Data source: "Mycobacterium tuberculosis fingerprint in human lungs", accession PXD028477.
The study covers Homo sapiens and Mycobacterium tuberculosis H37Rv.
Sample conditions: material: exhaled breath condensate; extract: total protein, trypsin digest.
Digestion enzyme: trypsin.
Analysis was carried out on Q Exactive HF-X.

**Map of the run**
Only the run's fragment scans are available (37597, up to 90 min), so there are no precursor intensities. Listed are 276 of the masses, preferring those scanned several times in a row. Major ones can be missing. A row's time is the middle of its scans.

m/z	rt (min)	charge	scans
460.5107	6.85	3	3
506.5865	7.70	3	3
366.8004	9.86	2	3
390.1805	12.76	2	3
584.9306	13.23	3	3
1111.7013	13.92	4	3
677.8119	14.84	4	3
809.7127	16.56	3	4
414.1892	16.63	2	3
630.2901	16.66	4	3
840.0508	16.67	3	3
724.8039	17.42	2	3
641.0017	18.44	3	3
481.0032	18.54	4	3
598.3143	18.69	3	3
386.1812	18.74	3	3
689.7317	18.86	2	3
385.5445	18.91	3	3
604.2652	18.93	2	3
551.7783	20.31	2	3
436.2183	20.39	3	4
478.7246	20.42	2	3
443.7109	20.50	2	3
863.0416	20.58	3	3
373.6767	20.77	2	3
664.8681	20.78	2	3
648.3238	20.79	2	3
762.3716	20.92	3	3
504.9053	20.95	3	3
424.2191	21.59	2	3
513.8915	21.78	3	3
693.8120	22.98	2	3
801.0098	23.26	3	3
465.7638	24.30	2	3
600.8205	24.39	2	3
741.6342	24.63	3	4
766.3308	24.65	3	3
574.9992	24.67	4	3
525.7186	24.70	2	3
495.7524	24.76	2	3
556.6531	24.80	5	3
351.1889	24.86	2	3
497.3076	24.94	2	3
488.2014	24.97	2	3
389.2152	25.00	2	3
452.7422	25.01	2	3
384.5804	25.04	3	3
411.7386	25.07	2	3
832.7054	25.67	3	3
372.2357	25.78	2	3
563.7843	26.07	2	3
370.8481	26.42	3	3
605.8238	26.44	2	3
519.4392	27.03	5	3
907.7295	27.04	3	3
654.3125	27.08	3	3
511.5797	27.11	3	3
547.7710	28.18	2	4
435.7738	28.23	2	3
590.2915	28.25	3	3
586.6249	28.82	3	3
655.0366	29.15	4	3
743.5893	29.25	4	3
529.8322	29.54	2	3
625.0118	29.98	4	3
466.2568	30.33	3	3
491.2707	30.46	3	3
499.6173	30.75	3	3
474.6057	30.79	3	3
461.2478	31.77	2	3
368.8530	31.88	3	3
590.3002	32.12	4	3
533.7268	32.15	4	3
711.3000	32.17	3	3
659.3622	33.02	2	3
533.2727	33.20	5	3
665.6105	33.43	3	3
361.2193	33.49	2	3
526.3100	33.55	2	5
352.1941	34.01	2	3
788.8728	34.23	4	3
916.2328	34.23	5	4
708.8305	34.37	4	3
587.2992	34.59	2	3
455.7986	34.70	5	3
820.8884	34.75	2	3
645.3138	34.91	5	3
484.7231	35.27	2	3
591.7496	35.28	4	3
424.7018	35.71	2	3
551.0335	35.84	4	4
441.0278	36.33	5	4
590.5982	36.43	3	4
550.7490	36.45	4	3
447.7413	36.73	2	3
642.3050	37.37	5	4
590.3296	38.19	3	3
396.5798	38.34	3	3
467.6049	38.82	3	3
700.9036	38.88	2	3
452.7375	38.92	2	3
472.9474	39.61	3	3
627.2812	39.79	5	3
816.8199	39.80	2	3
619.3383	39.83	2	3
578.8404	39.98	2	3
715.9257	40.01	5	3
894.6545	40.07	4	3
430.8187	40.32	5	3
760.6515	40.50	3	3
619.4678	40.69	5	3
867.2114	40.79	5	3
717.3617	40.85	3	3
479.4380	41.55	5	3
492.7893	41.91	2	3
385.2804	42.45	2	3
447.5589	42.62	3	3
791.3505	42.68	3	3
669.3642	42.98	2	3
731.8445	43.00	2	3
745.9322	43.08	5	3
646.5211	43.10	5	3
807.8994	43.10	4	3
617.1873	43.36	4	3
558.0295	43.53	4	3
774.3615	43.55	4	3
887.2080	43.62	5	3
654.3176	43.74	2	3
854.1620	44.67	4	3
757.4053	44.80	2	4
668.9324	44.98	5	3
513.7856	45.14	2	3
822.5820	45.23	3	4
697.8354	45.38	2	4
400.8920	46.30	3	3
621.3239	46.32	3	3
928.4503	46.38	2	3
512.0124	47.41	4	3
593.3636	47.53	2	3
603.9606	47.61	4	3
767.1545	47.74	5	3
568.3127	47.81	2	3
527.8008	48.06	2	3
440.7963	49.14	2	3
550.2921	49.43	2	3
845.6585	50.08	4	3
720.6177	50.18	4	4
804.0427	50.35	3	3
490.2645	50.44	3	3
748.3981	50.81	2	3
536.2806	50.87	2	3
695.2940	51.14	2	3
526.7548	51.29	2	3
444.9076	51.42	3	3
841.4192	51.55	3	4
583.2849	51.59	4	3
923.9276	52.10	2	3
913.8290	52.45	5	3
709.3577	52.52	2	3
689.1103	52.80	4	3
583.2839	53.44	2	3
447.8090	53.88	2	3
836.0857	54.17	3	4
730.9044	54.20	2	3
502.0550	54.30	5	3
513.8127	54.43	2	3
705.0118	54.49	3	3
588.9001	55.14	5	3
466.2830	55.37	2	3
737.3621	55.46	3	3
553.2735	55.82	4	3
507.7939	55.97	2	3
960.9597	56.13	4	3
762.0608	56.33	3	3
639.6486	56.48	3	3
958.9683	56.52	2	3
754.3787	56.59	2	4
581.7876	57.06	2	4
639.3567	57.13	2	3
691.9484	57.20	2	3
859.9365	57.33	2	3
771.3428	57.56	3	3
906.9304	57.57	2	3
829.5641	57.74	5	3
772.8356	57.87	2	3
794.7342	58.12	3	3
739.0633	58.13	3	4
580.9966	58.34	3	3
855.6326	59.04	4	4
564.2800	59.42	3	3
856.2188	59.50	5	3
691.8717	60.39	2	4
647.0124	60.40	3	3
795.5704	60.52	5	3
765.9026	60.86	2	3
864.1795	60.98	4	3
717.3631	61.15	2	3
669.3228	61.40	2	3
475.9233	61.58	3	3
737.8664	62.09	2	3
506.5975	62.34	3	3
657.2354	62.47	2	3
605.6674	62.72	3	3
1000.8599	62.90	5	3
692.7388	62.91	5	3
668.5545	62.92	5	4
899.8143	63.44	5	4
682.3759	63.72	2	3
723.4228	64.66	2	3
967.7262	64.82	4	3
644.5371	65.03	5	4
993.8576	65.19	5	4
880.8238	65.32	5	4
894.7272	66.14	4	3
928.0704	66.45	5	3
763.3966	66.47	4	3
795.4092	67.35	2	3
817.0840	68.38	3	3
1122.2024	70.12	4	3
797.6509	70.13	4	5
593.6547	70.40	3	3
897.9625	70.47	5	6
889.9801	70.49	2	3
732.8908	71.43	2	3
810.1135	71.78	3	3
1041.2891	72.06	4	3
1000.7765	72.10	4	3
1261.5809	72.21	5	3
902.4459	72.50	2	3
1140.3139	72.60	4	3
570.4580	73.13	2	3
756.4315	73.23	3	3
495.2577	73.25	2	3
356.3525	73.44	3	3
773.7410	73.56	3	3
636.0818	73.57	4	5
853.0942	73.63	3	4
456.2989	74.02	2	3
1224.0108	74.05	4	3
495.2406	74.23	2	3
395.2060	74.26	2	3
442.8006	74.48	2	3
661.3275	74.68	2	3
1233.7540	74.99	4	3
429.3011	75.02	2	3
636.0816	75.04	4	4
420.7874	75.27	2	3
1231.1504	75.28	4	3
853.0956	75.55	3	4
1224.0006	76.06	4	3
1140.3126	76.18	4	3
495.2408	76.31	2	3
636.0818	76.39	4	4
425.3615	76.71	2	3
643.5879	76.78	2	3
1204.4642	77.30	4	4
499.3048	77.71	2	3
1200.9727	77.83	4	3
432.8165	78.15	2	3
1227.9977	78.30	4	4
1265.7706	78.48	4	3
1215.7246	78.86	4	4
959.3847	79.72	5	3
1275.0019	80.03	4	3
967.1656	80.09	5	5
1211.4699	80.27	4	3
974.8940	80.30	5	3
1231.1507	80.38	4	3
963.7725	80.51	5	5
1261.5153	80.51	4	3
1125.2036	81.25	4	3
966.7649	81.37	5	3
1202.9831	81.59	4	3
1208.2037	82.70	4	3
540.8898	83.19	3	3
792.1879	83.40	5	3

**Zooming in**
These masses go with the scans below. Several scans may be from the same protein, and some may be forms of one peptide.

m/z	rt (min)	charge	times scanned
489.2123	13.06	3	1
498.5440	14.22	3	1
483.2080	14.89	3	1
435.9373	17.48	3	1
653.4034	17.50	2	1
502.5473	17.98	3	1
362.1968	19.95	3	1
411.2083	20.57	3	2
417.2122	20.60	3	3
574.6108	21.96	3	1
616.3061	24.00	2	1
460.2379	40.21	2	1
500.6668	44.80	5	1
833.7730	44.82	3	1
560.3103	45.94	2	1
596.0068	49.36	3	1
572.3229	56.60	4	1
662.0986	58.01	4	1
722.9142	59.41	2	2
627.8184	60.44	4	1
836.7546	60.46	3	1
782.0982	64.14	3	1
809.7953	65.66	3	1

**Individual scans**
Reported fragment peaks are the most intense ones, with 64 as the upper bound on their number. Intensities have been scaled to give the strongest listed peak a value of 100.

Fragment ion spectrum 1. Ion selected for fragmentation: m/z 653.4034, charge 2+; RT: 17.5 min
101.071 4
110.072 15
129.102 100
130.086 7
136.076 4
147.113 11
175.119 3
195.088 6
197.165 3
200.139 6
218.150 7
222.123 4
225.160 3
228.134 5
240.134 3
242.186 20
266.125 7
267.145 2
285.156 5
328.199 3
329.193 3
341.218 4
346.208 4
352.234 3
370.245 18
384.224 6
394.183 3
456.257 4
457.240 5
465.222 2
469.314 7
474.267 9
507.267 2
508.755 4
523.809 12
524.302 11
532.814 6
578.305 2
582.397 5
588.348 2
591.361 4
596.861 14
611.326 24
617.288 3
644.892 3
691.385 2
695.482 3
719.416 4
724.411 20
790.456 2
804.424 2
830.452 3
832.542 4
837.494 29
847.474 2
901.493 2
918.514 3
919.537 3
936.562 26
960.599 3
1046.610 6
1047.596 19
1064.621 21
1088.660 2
Peaks accounted for: 147.113 y_1, 218.150 y_2, 346.208 y_3, 474.267 y_4, 611.326 y_5, 724.411 y_6, 837.494 y_7, 936.562 y_8, 1064.621 y_9, 532.814 y_9^2+, 596.861 y_10^2+, 242.186 b_2, 370.245 b_3, 469.314 b_4, 582.397 b_5, 695.482 b_6, 832.542 b_7, 960.599 b_8, 1088.660 b_9, 129.102 y_1-H2O, 130.086 y_1-NH3, 200.139 y_2-H2O, 328.199 y_3-H2O, 456.257 y_4-H2O, 457.240 y_4-NH3, 919.537 y_8-NH3, 1047.596 y_9-NH3, 524.302 y_9-NH3^2+, 588.348 y_10-NH3^2+, 225.160 b_2-NH3, 352.234 b_3-H2O, 644.892 precursor-NH3^2+, 228.134 QV internal, 266.125 HQ internal, 341.218 QVL internal, 394.183 HQQ internal, 465.222 HQQA internal, 507.267 LHQQ internal, 101.071 imm. Q, 110.072 imm. H
Possible sequences: {"LKQVLLHQQAK": "very strong"}
Source protein: Lactotransferrin (LTF, P02788)

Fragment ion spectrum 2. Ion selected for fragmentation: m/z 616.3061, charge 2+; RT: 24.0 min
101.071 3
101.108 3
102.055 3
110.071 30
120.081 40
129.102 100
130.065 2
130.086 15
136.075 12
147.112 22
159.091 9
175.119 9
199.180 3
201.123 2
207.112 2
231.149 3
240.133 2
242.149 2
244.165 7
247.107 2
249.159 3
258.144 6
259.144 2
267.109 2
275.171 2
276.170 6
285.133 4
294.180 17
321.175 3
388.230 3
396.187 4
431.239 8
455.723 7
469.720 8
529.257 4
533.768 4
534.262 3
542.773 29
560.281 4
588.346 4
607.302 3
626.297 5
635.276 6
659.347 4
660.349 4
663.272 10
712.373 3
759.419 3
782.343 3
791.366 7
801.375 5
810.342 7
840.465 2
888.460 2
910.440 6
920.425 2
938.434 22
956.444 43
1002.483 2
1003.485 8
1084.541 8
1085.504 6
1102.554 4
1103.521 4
Peaks accounted for: 147.112 y_1, 294.180 y_2, 431.239 y_3, 560.281 y_4, 956.444 y_8, 1084.541 y_9, 542.773 y_9^2+, 276.170 b_2, 801.375 b_7, 938.434 b_8, 469.720 b_8^2+, 1085.504 b_9, 129.102 y_1-H2O, 130.086 y_1-NH3, 533.768 y_9-H2O^2+, 534.262 y_9-NH3^2+, 259.144 b_2-NH3, 920.425 b_8-H2O, 910.440 a_8, 607.302 precursor-H2O^2+, 267.109 EH internal, 285.133 HF internal, 101.108 imm. K, 102.055 imm. E, 110.071 imm. H, 120.081 imm. F
Possible sequences: {"FKD(-h2o)LGEEHFK": "weak", "FKDLGE(-h2o)EHFK": "very weak"}
The site of the modification is ambiguous.

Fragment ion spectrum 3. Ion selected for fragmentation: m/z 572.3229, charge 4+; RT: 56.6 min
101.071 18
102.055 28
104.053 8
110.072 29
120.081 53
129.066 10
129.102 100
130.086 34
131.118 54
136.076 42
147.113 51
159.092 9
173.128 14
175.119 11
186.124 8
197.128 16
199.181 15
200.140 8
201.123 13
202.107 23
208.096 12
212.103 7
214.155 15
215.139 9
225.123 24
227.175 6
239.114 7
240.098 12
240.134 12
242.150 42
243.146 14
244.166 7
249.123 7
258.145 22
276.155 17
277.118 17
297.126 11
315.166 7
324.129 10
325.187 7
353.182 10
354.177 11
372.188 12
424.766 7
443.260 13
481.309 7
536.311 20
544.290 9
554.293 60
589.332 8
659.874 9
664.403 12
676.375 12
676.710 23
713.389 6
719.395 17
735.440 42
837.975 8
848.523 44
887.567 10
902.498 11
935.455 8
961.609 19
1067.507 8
Peaks accounted for: 147.113 y_1, 276.155 y_2, 536.311 y_4, 664.403 y_5, 735.440 y_6, 848.523 y_7, 424.766 y_7^2+, 961.609 y_8, 481.309 y_8^2+, 659.874 y_11^2+, 837.975 y_14^2+, 902.498 y_15^2+, 242.150 b_2, 129.102 y_1-H2O, 130.086 y_1-NH3, 258.145 y_2-H2O, 225.123 b_2-NH3, 353.182 b_3-NH3, 214.155 a_2, 101.071 imm. Q, 102.055 imm. E, 120.081 imm. F
Possible sequences: {"LQQLEDKLNNELLAKFLEK": "very strong"}

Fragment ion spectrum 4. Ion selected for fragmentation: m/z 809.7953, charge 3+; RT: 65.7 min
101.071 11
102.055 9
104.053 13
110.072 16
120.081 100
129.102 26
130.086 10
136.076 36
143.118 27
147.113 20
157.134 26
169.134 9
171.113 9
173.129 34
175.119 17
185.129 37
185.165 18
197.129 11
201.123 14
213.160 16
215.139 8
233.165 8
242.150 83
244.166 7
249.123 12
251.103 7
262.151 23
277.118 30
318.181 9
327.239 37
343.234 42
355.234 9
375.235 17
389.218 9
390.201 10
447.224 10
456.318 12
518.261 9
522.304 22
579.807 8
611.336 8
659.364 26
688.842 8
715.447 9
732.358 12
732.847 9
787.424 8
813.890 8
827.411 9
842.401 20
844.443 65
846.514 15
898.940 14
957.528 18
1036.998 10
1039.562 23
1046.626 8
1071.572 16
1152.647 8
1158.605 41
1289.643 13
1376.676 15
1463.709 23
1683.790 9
Peaks accounted for: 147.113 y_1, 343.234 y_3, 456.318 y_4, 846.514 y_7, 1046.626 y_9, 213.160 b_2, 1039.562 b_9, 1152.647 b_10, 129.102 y_1-H2O, 130.086 y_1-NH3, 611.336 b_11-H2O^2+, 185.165 a_2, 102.055 imm. E, 104.053 imm. M, 136.076 imm. Y
Possible sequences: {"VLLMRPEAELSAATVYNLLPVK": "strong"}

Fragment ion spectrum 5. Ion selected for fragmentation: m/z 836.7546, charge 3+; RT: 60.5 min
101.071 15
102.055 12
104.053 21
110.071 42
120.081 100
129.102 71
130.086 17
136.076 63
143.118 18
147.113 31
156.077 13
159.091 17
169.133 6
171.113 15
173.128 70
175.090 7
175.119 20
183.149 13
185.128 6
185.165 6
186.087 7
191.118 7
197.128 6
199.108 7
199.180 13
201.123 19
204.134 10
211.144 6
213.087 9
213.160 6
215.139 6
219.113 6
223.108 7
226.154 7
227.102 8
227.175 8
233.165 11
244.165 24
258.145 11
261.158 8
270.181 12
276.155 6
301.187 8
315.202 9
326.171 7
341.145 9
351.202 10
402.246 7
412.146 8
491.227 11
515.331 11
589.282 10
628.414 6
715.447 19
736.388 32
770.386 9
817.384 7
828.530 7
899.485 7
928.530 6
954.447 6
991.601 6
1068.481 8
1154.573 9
Peaks accounted for: 147.113 y_1, 204.134 y_2, 351.202 y_3, 817.384 y_7, 954.447 y_8, 1068.481 y_9, 1154.573 y_20^2+, 201.123 b_2, 258.145 b_3, 899.485 b_9, 129.102 y_1-H2O, 130.086 y_1-NH3, 173.128 a_2, 102.055 imm. E, 110.071 imm. H, 120.081 imm. F, 159.091 imm. W
Possible sequences: {"TVGGKEDVIWELLNHAQ(deam)EHFGK": "strong"}

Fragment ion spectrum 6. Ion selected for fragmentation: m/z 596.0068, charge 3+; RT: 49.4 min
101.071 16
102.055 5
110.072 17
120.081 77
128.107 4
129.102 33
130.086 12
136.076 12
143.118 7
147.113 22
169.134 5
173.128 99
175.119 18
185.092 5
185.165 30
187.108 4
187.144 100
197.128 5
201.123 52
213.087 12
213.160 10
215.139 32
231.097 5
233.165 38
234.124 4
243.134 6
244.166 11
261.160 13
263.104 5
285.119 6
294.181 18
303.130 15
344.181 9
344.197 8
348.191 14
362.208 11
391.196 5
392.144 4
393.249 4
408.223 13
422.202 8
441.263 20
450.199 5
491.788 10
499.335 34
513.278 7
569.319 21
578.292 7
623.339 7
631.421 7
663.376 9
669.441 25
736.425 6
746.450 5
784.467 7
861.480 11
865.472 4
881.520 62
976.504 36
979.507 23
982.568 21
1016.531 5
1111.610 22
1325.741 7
Peaks accounted for: 175.119 y_1, 499.335 y_4, 669.441 y_6, 784.467 y_7, 881.520 y_8, 441.263 y_8^2+, 982.568 y_9, 491.788 y_9^2+, 1111.610 y_10, 1325.741 y_12, 663.376 y_12^2+, 201.123 b_2, 348.191 b_3, 173.128 a_2, 169.134 PV-CO internal, 185.092 PD-CO internal, 187.144 IT-CO internal, 197.128 PV internal, 213.087 PD internal, 215.139 IT internal, 231.097 ET internal, 233.165 FI-CO internal, 243.134 IE internal, 261.160 FI internal, 344.181 TIE internal, 344.197 FIT-H2O internal, 362.208 FIT internal, 102.055 imm. E, 120.081 imm. F
Possible sequences: {"TVFITIETPDGIPVKR": "very strong"}

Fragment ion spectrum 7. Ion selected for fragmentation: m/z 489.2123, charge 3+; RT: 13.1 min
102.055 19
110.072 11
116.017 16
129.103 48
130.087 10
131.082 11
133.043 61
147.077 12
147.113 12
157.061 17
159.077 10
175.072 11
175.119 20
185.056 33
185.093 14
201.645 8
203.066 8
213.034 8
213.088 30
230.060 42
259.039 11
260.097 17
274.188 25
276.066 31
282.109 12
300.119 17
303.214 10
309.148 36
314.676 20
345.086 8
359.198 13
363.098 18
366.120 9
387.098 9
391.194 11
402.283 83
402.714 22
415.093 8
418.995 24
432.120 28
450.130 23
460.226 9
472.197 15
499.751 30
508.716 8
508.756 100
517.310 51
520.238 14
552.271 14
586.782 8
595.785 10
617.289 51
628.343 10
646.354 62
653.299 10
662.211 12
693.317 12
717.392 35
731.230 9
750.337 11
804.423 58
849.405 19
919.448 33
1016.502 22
Peaks accounted for: 147.113 y_1, 303.214 y_2, 402.283 y_3, 201.645 y_3^2+, 517.310 y_4, 646.354 y_5, 717.392 y_6, 359.198 y_6^2+, 804.423 y_7, 402.714 y_7^2+, 919.448 y_8, 460.226 y_8^2+, 1016.502 y_9, 508.756 y_9^2+, 552.271 y_10^2+, 595.785 y_11^2+, 653.299 y_12^2+, 276.066 b_2, 363.098 b_3, 450.130 b_4, 662.211 b_6, 129.103 y_1-H2O, 130.087 y_1-NH3, 628.343 y_5-H2O, 314.676 y_5-H2O^2+, 499.751 y_9-H2O^2+, 586.782 y_11-H2O^2+, 345.086 b_3-H2O, 432.120 b_4-H2O, 731.230 b_7-H2O, 133.043 a_1, 131.082 SA-CO internal, 147.077 SS-CO internal, 157.061 SS-H2O internal, 159.077 SA internal, 175.072 SS internal, 185.056 DS-H2O internal, 185.093 SP internal, 203.066 DS internal, 213.088 PD internal, 282.109 SPD-H2O internal, 300.119 SPD internal, 102.055 imm. E
Possible sequences: {"C(cam)DSSPDSAEDVRK": "very strong"}

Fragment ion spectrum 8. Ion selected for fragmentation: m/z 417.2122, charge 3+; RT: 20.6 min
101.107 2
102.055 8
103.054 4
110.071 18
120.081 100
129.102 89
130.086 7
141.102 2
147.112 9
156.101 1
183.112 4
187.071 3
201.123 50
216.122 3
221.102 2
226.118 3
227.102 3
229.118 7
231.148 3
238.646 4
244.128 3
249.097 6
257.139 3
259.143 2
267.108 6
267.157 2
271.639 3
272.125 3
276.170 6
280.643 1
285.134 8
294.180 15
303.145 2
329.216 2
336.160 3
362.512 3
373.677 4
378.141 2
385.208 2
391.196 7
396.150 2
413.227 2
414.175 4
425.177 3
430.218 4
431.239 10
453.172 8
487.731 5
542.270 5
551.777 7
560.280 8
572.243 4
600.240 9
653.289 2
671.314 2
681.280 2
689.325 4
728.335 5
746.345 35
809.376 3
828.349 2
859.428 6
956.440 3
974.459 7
Peaks accounted for: 147.112 y_1, 294.180 y_2, 431.239 y_3, 216.122 y_3^2+, 560.280 y_4, 280.643 y_4^2+, 689.325 y_5, 746.345 y_6, 373.677 y_6^2+, 859.428 y_7, 430.218 y_7^2+, 974.459 y_8, 487.731 y_8^2+, 551.777 y_9^2+, 276.170 b_2, 391.196 b_3, 956.440 b_8, 129.102 y_1-H2O, 130.086 y_1-NH3, 413.227 y_3-H2O, 542.270 y_4-H2O, 271.639 y_4-H2O^2+, 671.314 y_5-H2O, 336.160 y_5-H2O^2+, 728.335 y_6-H2O, 259.143 b_2-NH3, 244.128 b_4-NH3^2+, 187.071 GE internal, 201.123 DL-CO internal, 229.118 DL internal, 249.097 EH-H2O internal, 257.139 HF-CO internal, 267.108 EH internal, 285.134 HF internal, 378.141 EEH-H2O internal, 396.150 EEH internal, 414.175 EHF internal, 453.172 GEEH internal, 101.107 imm. K, 102.055 imm. E, 110.071 imm. H, 120.081 imm. F
Possible sequences: {"FKDLGEEHFK": "very strong"}

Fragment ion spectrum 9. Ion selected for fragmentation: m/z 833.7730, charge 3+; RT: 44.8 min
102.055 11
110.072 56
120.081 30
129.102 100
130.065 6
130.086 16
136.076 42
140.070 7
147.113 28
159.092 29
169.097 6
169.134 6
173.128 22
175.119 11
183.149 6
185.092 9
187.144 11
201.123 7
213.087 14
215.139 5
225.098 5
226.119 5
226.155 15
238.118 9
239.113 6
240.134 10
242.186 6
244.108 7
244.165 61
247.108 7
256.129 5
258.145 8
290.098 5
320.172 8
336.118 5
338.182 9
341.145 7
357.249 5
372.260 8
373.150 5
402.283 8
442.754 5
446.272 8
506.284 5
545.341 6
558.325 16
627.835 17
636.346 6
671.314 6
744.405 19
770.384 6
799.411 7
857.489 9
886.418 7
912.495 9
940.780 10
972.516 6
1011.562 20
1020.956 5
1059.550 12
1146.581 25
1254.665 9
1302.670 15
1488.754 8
Peaks accounted for: 147.113 y_1, 244.165 y_2, 372.260 y_3, 558.325 y_5, 744.405 y_6, 857.489 y_7, 972.516 y_8, 1059.550 y_9, 1146.581 y_10, 1302.670 y_12, 1488.754 y_13, 242.186 b_2, 636.346 b_6, 799.411 b_7, 912.495 b_8, 1011.562 b_9, 506.284 b_9^2+, 1254.665 b_11, 627.835 b_11^2+, 129.102 y_1-H2O, 130.086 y_1-NH3, 226.155 y_2-H2O, 240.134 KE-H2O internal, 244.108 WG internal, 258.145 KE internal, 290.098 SSD internal, 373.150 WGE internal, 102.055 imm. E, 110.072 imm. H, 136.076 imm. Y, 159.092 imm. W
Possible sequences: {"LKEGAHYLVWGVSSDLWGEKPK": "very strong"}

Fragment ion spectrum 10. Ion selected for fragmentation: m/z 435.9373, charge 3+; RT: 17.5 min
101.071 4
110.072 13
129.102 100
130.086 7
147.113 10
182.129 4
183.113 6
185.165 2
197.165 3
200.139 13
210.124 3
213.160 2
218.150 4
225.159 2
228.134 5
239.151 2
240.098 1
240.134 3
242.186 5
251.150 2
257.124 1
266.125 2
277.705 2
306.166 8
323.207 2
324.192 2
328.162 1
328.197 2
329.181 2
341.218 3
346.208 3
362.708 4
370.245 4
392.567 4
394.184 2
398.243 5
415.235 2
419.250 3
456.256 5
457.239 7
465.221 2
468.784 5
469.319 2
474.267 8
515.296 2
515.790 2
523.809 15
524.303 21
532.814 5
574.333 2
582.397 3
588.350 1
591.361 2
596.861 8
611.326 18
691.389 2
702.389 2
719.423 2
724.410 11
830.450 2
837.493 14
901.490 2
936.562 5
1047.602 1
Same neutral mass as scan 1, at another charge and at about the same time. The peaks in common include scan 1's y_3, y_4, y_5, y_6, y_7, y_8, y_9^2+ and y_10^2+.
Peaks accounted for: 147.113 y_1, 218.150 y_2, 346.208 y_3, 474.267 y_4, 611.326 y_5, 306.166 y_5^2+, 724.410 y_6, 362.708 y_6^2+, 837.493 y_7, 419.250 y_7^2+, 936.562 y_8, 468.784 y_8^2+, 532.814 y_9^2+, 596.861 y_10^2+, 398.243 y_10^3+, 242.186 b_2, 370.245 b_3, 582.397 b_5, 129.102 y_1-H2O, 130.086 y_1-NH3, 200.139 y_2-H2O, 328.197 y_3-H2O, 329.181 y_3-NH3, 456.256 y_4-H2O, 457.239 y_4-NH3, 1047.602 y_9-NH3, 524.303 y_9-NH3^2+, 588.350 y_10-NH3^2+, 225.159 b_2-NH3, 185.165 VL-CO internal, 213.160 VL internal, 228.134 QV internal, 251.150 LH internal, 257.124 QQ internal, 266.125 HQ internal, 328.162 QQA internal, 341.218 QVL internal, 394.184 HQQ internal, 465.221 HQQA internal, 101.071 imm. Q, 110.072 imm. H
Possible sequences: {"LKQVLLHQQAK": "very strong"}
Source protein: Lactotransferrin (LTF, P02788)

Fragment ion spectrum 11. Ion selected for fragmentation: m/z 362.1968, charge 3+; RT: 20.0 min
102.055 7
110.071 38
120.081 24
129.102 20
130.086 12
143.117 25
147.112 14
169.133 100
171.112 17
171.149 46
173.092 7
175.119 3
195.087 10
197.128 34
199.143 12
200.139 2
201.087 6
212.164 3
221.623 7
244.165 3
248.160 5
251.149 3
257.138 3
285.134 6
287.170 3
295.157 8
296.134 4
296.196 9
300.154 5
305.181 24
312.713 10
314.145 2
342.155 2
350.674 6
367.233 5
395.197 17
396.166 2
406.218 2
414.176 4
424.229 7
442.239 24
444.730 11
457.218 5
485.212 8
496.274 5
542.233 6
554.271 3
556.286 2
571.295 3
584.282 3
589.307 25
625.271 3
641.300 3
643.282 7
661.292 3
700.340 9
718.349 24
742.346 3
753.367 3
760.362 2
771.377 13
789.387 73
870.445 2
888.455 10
Peaks accounted for: 147.112 y_1, 248.160 y_2, 305.181 y_3, 442.239 y_4, 221.623 y_4^2+, 589.307 y_5, 295.157 y_5^2+, 718.349 y_6, 789.387 y_7, 395.197 y_7^2+, 888.455 y_8, 444.730 y_8^2+, 197.128 b_2, 296.196 b_3, 367.233 b_4, 496.274 b_5, 129.102 y_1-H2O, 130.086 y_1-NH3, 287.170 y_3-H2O, 424.229 y_4-H2O, 571.295 y_5-H2O, 700.340 y_6-H2O, 350.674 y_6-H2O^2+, 771.377 y_7-H2O, 870.445 y_8-H2O, 169.133 a_2, 143.117 VA-CO internal, 171.112 VA internal, 171.149 VV-CO internal, 173.092 AE-CO internal, 195.087 HG internal, 199.143 VV internal, 201.087 AE internal, 257.138 FH-CO internal, 285.134 FH internal, 296.134 HGT internal, 300.154 VAE internal, 342.155 FHG internal, 396.166 EFH-H2O internal, 414.176 EFH internal, 485.212 AEFH internal, 102.055 imm. E, 110.071 imm. H, 120.081 imm. F
Possible sequences: {"PVVAEFHGTK": "very strong"}

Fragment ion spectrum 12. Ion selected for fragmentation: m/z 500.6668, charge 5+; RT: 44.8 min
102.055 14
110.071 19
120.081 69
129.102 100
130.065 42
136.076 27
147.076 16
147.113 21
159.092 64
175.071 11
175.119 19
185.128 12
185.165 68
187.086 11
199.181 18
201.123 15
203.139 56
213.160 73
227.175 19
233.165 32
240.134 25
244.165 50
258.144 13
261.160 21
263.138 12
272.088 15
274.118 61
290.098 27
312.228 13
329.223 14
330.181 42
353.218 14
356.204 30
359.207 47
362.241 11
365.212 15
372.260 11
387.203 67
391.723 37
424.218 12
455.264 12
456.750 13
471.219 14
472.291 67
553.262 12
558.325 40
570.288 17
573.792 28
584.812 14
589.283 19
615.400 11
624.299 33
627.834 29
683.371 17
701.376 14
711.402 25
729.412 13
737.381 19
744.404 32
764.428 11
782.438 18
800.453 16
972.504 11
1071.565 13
The same neutral mass as scan 9, at another charge and at about the same time. The peaks in common include scan 9's b_11^2+, y_1, y_2, y_3, y_5 and y_6.
Peaks accounted for: 147.113 y_1, 244.165 y_2, 372.260 y_3, 558.325 y_5, 744.404 y_6, 573.792 y_10^2+, 456.750 b_8^2+, 627.834 b_11^2+, 129.102 y_1-H2O, 353.218 b_3-H2O, 272.088 SSD-H2O internal, 290.098 SSD internal, 102.055 imm. E, 110.071 imm. H, 136.076 imm. Y, 159.092 imm. W
Possible sequences: {"LKEGAHYLVWGVSSDLWGEKPK": "strong"}

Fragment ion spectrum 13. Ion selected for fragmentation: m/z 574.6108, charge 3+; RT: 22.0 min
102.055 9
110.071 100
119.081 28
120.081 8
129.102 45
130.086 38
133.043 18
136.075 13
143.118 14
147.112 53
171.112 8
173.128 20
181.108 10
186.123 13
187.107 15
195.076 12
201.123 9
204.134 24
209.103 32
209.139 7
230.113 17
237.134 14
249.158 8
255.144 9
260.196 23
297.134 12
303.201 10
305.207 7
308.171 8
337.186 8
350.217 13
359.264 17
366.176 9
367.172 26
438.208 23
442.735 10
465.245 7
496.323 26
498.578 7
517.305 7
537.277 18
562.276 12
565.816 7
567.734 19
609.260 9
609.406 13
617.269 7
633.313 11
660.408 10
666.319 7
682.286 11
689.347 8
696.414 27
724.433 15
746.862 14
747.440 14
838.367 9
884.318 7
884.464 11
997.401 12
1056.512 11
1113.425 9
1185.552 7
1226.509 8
Peaks accounted for: 147.112 y_1, 260.196 y_2, 359.264 y_3, 496.323 y_4, 609.406 y_5, 305.207 y_5^2+, 724.433 y_6, 884.464 y_7, 442.735 y_7^2+, 1056.512 y_9, 1185.552 y_10, 746.862 y_13^2+, 230.113 b_2, 367.172 b_3, 438.208 b_4, 537.277 b_5, 666.319 b_6, 838.367 b_8, 1113.425 b_10, 1226.509 b_11, 682.286 b_12^2+, 129.102 y_1-H2O, 130.086 y_1-NH3, 143.118 AV-CO internal, 171.112 AV internal, 181.108 HA-CO internal, 209.103 HA internal, 209.139 HV-CO internal, 237.134 HV internal, 308.171 HAV internal, 350.217 IHV internal, 366.176 DIH internal, 465.245 DIHV internal, 102.055 imm. E, 110.071 imm. H, 133.043 imm. C(cam)
Possible sequences: {"TQHAVEGDC(cam)DIHVLK": "very strong"}

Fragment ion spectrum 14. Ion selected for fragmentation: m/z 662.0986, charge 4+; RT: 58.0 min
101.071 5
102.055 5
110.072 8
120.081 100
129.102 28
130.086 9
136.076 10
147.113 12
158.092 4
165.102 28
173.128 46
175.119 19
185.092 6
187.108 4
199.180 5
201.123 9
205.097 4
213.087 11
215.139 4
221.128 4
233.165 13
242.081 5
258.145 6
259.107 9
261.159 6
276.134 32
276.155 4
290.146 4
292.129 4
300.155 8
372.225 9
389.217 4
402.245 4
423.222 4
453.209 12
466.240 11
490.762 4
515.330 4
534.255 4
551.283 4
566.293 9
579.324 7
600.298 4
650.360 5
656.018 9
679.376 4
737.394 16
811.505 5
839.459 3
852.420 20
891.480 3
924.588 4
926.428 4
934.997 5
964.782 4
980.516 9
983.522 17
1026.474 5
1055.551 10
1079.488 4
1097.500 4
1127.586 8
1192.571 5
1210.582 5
Peaks accounted for: 175.119 y_1, 466.240 y_4, 579.324 y_5, 650.360 y_6, 737.394 y_7, 852.420 y_8, 980.516 y_9, 490.762 y_9^2+, 1127.586 y_10, 891.480 y_16^2+, 934.997 y_17^2+, 983.522 y_18^2+, 656.018 y_18^3+, 1055.551 y_20^2+, 276.134 b_2, 389.217 b_3, 158.092 y_1-NH3, 259.107 b_2-NH3, 185.092 SP internal, 205.097 FG internal, 233.165 LF-CO internal, 261.159 LF internal, 292.129 FGS internal, 101.071 imm. Q, 120.081 imm. F
Possible sequences: {"FQLFGSPSGQKDLLFKDSAIGFSR": "very strong"}
Source protein: Lactotransferrin (LTF, P02788)

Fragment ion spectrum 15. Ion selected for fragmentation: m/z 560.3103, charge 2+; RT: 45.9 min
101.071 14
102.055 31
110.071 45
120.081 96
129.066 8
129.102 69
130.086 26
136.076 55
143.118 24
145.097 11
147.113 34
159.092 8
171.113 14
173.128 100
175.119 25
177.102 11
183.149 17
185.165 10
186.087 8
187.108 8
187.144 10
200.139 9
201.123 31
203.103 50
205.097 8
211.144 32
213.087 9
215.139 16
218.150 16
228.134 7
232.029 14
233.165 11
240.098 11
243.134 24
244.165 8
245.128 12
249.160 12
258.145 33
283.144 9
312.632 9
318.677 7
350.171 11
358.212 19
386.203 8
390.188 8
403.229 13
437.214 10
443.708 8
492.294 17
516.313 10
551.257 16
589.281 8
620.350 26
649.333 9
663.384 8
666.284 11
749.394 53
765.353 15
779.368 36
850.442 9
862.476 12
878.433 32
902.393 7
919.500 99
Peaks accounted for: 175.119 y_1, 492.294 y_4, 620.350 y_5, 749.394 y_6, 862.476 y_7, 919.500 y_8, 201.123 b_2, 258.145 b_3, 173.128 a_2, 101.071 imm. Q, 102.055 imm. E, 120.081 imm. F
Possible sequences: {"SLGLEQGFLR": "weak", "SLGIEQGFLR": "weak"}
The sequence fits with Ile and with Leu.
Source protein: Phosphatidylinositol-glycan-specific phospholipase D (GPLD1, P80108)

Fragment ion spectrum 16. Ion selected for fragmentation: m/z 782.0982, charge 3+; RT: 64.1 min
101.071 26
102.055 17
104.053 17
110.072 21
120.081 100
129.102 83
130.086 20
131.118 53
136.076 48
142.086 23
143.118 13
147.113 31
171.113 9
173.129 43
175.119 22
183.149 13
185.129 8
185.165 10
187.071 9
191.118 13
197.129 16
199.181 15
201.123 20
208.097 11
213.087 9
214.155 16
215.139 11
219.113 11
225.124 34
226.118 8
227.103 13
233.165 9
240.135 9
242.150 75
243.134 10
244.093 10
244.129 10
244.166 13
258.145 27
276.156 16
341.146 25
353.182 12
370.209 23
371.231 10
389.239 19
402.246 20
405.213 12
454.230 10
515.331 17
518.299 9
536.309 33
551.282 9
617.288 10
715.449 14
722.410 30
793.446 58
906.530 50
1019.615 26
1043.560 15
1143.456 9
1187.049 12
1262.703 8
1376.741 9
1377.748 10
Relative to scan 3, this peptide measures about 58.01 Da heavier. Shared peaks include scan 3's b_2, y_1, y_2 and y_4. Moved by the same mass: that scan's y_5 to 722.410, y_6 to 793.446, y_7 to 906.530, y_8 to 1019.615.
Peaks accounted for: 147.113 y_1, 276.156 y_2, 389.239 y_3, 536.309 y_4, 722.410 y_5, 793.446 y_6, 906.530 y_7, 1019.615 y_8, 1262.703 y_10, 1376.741 y_11, 242.150 b_2, 370.209 b_3, 129.102 y_1-H2O, 130.086 y_1-NH3, 258.145 y_2-H2O, 371.231 y_3-H2O, 518.299 y_4-H2O, 1043.560 y_17-NH3^2+, 225.124 b_2-NH3, 353.182 b_3-NH3, 214.155 a_2, 185.129 LA internal, 215.139 LE-CO internal, 243.134 LE internal, 244.093 NE internal, 244.129 DK internal, 405.213 AK(cm)F internal, 101.071 imm. Q, 102.055 imm. E, 120.081 imm. F, 1377.748 y_11 iso1
Possible sequences: {"LQQLEDKLNNELLAK(cm)FLEK": "moderate"}

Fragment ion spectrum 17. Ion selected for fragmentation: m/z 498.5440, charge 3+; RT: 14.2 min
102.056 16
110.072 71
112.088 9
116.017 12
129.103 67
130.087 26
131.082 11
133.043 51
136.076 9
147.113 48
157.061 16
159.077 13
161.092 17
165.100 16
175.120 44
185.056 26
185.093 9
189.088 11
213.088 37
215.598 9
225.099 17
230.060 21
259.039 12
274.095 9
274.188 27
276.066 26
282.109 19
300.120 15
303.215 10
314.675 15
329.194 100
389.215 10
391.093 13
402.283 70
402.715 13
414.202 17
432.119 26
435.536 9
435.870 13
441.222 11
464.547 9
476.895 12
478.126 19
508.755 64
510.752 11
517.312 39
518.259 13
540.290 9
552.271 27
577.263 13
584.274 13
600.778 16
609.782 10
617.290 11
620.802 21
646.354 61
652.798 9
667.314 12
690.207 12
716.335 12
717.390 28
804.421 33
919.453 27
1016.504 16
Relative to scan 7, the neutral mass is about 28.00 Da heavier. Shared peaks include that scan's y_5, y_6, y_7, y_7^2+, y_8, y_9, y_9^2+ and y_10^2+. Moved by the same mass, divided by the ion's charge: that scan's b_3 to 391.093, b_4 to 478.126, b_6 to 690.207, y_11^2+ to 609.782.
Peaks accounted for: 147.113 y_1, 303.215 y_2, 402.283 y_3, 517.312 y_4, 646.354 y_5, 717.390 y_6, 804.421 y_7, 402.715 y_7^2+, 919.453 y_8, 1016.504 y_9, 508.755 y_9^2+, 552.271 y_10^2+, 609.782 y_11^2+, 276.066 b_2, 391.093 b_3, 478.126 b_4, 690.207 b_6, 129.103 y_1-H2O, 130.087 y_1-NH3, 314.675 y_5-H2O^2+, 600.778 y_11-H2O^2+, 133.043 a_1, 131.082 SA-CO internal, 159.077 SA internal, 185.093 SP internal, 213.088 PD internal, 282.109 S(fo)SP-H2O internal, 300.120 S(fo)SP internal, 102.056 imm. E, 112.088 imm. R-NH3
Possible sequences: {"C(cam)DS(fo)SPDSAEDVRK": "strong"}

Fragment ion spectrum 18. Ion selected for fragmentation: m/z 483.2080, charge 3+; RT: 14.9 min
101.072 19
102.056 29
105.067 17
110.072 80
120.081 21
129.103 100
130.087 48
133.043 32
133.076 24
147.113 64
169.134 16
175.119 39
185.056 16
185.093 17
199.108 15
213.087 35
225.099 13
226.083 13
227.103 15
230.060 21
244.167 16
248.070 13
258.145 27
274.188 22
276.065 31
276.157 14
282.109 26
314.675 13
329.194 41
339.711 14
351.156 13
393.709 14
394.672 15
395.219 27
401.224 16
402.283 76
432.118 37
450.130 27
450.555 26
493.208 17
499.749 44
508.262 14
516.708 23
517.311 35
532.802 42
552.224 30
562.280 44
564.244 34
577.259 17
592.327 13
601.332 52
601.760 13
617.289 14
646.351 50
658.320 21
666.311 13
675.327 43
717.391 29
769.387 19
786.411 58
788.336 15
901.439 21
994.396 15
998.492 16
Compared with scan 7, this peptide measures about 18.01 Da lighter. Shared peaks include scan 7's b_2, b_4, y_1, y_3, y_4, y_5 and y_6. Shifted by that mass, divided by the ion's charge: scan 7's y_7 to 786.411, y_7^2+ to 393.709, y_8 to 901.439, y_9 to 998.492, y_9^2+ to 499.749.
Peaks accounted for: 147.113 y_1, 402.283 y_3, 517.311 y_4, 646.351 y_5, 717.391 y_6, 786.411 y_7, 393.709 y_7^2+, 901.439 y_8, 998.492 y_9, 499.749 y_9^2+, 276.065 b_2, 450.130 b_4, 129.103 y_1-H2O, 130.087 y_1-NH3, 314.675 y_5-H2O^2+, 769.387 y_7-NH3, 432.118 b_4-H2O, 133.043 a_1, 248.070 a_2, 282.109 PDS(-h2o) internal, 102.056 imm. E
Possible sequences: {"C(cam)DSSPDS(-h2o)AEDVRK": "strong"}

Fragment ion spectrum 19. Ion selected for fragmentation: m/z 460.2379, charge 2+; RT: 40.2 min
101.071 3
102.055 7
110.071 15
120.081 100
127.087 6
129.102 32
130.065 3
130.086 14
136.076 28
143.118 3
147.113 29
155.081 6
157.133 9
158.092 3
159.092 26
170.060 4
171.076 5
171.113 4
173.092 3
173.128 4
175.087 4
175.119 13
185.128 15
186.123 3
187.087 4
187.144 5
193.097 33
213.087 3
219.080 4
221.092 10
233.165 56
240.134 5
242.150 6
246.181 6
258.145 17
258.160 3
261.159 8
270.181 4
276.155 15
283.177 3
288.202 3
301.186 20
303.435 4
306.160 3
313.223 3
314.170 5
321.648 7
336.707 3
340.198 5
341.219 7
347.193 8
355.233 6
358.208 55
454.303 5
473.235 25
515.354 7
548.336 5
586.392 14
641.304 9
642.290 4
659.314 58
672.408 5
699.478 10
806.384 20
Peaks accounted for: 147.113 y_1, 301.186 y_3, 358.208 y_4, 473.235 y_5, 659.314 y_6, 806.384 y_7, 261.159 b_2, 129.102 y_1-H2O, 130.086 y_1-NH3, 186.123 y_2-H2O, 283.177 y_3-H2O, 340.198 y_4-H2O, 641.304 y_6-H2O, 642.290 y_6-NH3, 321.648 y_6-NH3^2+, 233.165 a_2, 127.087 GP-CO internal, 155.081 GP internal, 120.081 imm. F, 159.092 imm. W
Possible sequences: {"LFWDGPGK": "very strong"}

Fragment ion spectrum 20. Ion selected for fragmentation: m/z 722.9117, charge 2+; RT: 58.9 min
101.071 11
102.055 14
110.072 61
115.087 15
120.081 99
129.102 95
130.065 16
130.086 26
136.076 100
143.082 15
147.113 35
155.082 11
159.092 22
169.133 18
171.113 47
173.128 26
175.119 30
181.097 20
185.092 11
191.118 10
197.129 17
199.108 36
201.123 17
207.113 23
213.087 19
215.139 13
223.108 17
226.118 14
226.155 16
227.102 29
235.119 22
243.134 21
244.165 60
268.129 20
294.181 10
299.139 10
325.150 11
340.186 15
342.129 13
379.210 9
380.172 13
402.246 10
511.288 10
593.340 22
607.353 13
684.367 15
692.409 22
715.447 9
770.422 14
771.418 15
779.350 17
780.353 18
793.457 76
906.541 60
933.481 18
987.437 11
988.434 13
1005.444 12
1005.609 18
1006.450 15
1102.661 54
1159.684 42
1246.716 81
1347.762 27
Peaks accounted for: 175.119 y_1, 379.210 y_3, 593.340 y_5, 692.409 y_6, 793.457 y_7, 906.541 y_8, 1005.609 y_9, 1102.661 y_10, 1159.684 y_11, 1246.716 y_12, 1347.762 y_13, 199.108 b_2, 181.097 b_2-H2O, 268.129 b_3-H2O, 325.150 b_4-H2O, 171.113 a_2, 155.082 GP internal, 169.133 PV-CO internal, 173.128 TV-CO internal, 197.129 PV internal, 201.123 TV internal, 215.139 LT internal, 120.081 imm. F
Possible sequences: {"PTSGPVLTVTLFGR": "very strong"}

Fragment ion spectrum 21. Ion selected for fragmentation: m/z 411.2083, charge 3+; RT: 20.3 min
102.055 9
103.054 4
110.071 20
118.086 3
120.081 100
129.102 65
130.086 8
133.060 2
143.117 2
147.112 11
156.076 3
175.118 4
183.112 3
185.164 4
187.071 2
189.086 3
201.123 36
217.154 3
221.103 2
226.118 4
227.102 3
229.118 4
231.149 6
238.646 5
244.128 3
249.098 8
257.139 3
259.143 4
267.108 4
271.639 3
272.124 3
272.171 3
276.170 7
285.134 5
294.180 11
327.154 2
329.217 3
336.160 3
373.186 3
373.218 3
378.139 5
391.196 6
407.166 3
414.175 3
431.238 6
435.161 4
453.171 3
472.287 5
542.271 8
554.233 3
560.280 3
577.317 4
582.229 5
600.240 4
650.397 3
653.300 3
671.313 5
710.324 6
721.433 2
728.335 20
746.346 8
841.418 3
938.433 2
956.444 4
Peaks accounted for: nothing assigned
Possible sequences: unknown

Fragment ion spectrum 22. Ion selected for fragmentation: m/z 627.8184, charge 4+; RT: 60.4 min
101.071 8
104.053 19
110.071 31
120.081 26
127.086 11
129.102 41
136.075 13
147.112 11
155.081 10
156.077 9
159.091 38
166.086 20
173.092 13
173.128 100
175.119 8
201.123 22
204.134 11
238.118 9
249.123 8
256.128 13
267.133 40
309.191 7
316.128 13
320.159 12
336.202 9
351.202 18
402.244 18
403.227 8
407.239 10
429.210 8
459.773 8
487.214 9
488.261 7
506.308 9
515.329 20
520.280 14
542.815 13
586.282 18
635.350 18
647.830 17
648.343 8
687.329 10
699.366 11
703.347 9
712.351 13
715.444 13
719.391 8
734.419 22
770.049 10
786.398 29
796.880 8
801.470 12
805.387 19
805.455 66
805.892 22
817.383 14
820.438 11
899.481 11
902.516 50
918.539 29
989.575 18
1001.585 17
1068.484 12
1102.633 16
Same neutral mass as scan 5, in a different charge state and at about the same time. The peaks in common include that scan's b_2, b_9, y_1, y_2, y_3, y_7 and y_9.
Peaks accounted for: 147.112 y_1, 204.134 y_2, 351.202 y_3, 488.261 y_4, 817.383 y_7, 1068.484 y_9, 647.830 y_11^2+, 712.351 y_12^2+, 805.387 y_13^2+, 770.049 y_20^3+, 201.123 b_2, 687.329 b_7, 786.398 b_8, 899.481 b_9, 129.102 y_1-H2O, 703.347 y_12-H2O^2+, 796.880 y_13-NH3^2+, 173.128 a_2, 429.210 IWE internal, 110.071 imm. H, 120.081 imm. F, 159.091 imm. W, 805.892 y_13^2+ iso1
Possible sequences: {"TVGGKEDVIWELLNHAQ(deam)EHFGK": "strong", "TVGGKEDVIWELLN(deam)HAQEHFGK": "very weak"}
The site of the modification is ambiguous.

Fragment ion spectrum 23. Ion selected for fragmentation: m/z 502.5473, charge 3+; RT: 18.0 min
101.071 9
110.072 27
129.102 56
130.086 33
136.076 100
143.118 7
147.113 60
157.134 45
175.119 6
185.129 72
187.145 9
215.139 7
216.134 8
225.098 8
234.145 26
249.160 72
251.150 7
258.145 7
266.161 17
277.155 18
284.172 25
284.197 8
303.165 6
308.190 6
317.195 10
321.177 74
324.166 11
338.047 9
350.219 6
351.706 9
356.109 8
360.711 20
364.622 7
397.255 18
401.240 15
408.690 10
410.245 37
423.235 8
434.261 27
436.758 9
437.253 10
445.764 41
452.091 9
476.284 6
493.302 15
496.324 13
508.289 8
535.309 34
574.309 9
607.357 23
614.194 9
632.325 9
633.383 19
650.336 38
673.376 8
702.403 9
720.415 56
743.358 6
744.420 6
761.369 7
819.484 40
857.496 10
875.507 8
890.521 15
Peaks accounted for: 147.113 y_1, 234.145 y_2, 321.177 y_3, 434.261 y_4, 535.309 y_5, 650.336 y_6, 277.155 b_2, 614.194 b_4, 129.102 y_1-H2O, 130.086 y_1-NH3, 216.134 y_2-H2O, 303.165 y_3-H2O, 632.325 y_6-H2O, 761.369 y_7-NH3, 249.160 a_2, 452.091 C(cys)DN internal, 101.071 imm. Q, 136.076 imm. Y
Possible sequences: {"YIC(cys)DNQDTISSK": "strong"}

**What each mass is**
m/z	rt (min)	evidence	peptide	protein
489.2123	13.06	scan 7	C(cam)DSSPDSAEDVRK	-
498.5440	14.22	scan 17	C(cam)DS(fo)SPDSAEDVRK	-
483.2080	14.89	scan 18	C(cam)DSSPDS(-h2o)AEDVRK	-
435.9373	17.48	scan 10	LKQVLLHQQAK	LTF
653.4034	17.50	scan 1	LKQVLLHQQAK	LTF
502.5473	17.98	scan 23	YIC(cys)DNQDTISSK	-
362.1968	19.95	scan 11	PVVAEFHGTK	-
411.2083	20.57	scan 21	no label	-
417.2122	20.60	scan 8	FKDLGEEHFK	-
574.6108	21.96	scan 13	TQHAVEGDC(cam)DIHVLK	-
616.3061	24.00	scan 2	FKD(-h2o)LGEEHFK (site uncertain)	-
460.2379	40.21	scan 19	LFWDGPGK	-
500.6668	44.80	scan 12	LKEGAHYLVWGVSSDLWGEKPK	-
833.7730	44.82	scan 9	LKEGAHYLVWGVSSDLWGEKPK	-
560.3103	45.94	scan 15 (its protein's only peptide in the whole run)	SLGLEQGFLR (I or L uncertain)	GPLD1 (rests on one peptide)
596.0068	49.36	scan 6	TVFITIETPDGIPVKR	-
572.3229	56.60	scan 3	LQQLEDKLNNELLAKFLEK	-
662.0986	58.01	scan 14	FQLFGSPSGQKDLLFKDSAIGFSR	LTF
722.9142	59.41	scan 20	PTSGPVLTVTLFGR	-
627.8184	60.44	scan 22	TVGGKEDVIWELLNHAQ(deam)EHFGK (site uncertain)	-
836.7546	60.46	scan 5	TVGGKEDVIWELLNHAQ(deam)EHFGK	-
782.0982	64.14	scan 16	LQQLEDKLNNELLAK(cm)FLEK (uncertain)	-
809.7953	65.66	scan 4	VLLMRPEAELSAATVYNLLPVK	-

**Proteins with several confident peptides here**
- Scans 1, 10 and 14: 2 peptides of Lactotransferrin (LTF, P02788). These scans cover residues 305-328 and 628-638 of its 710 residues.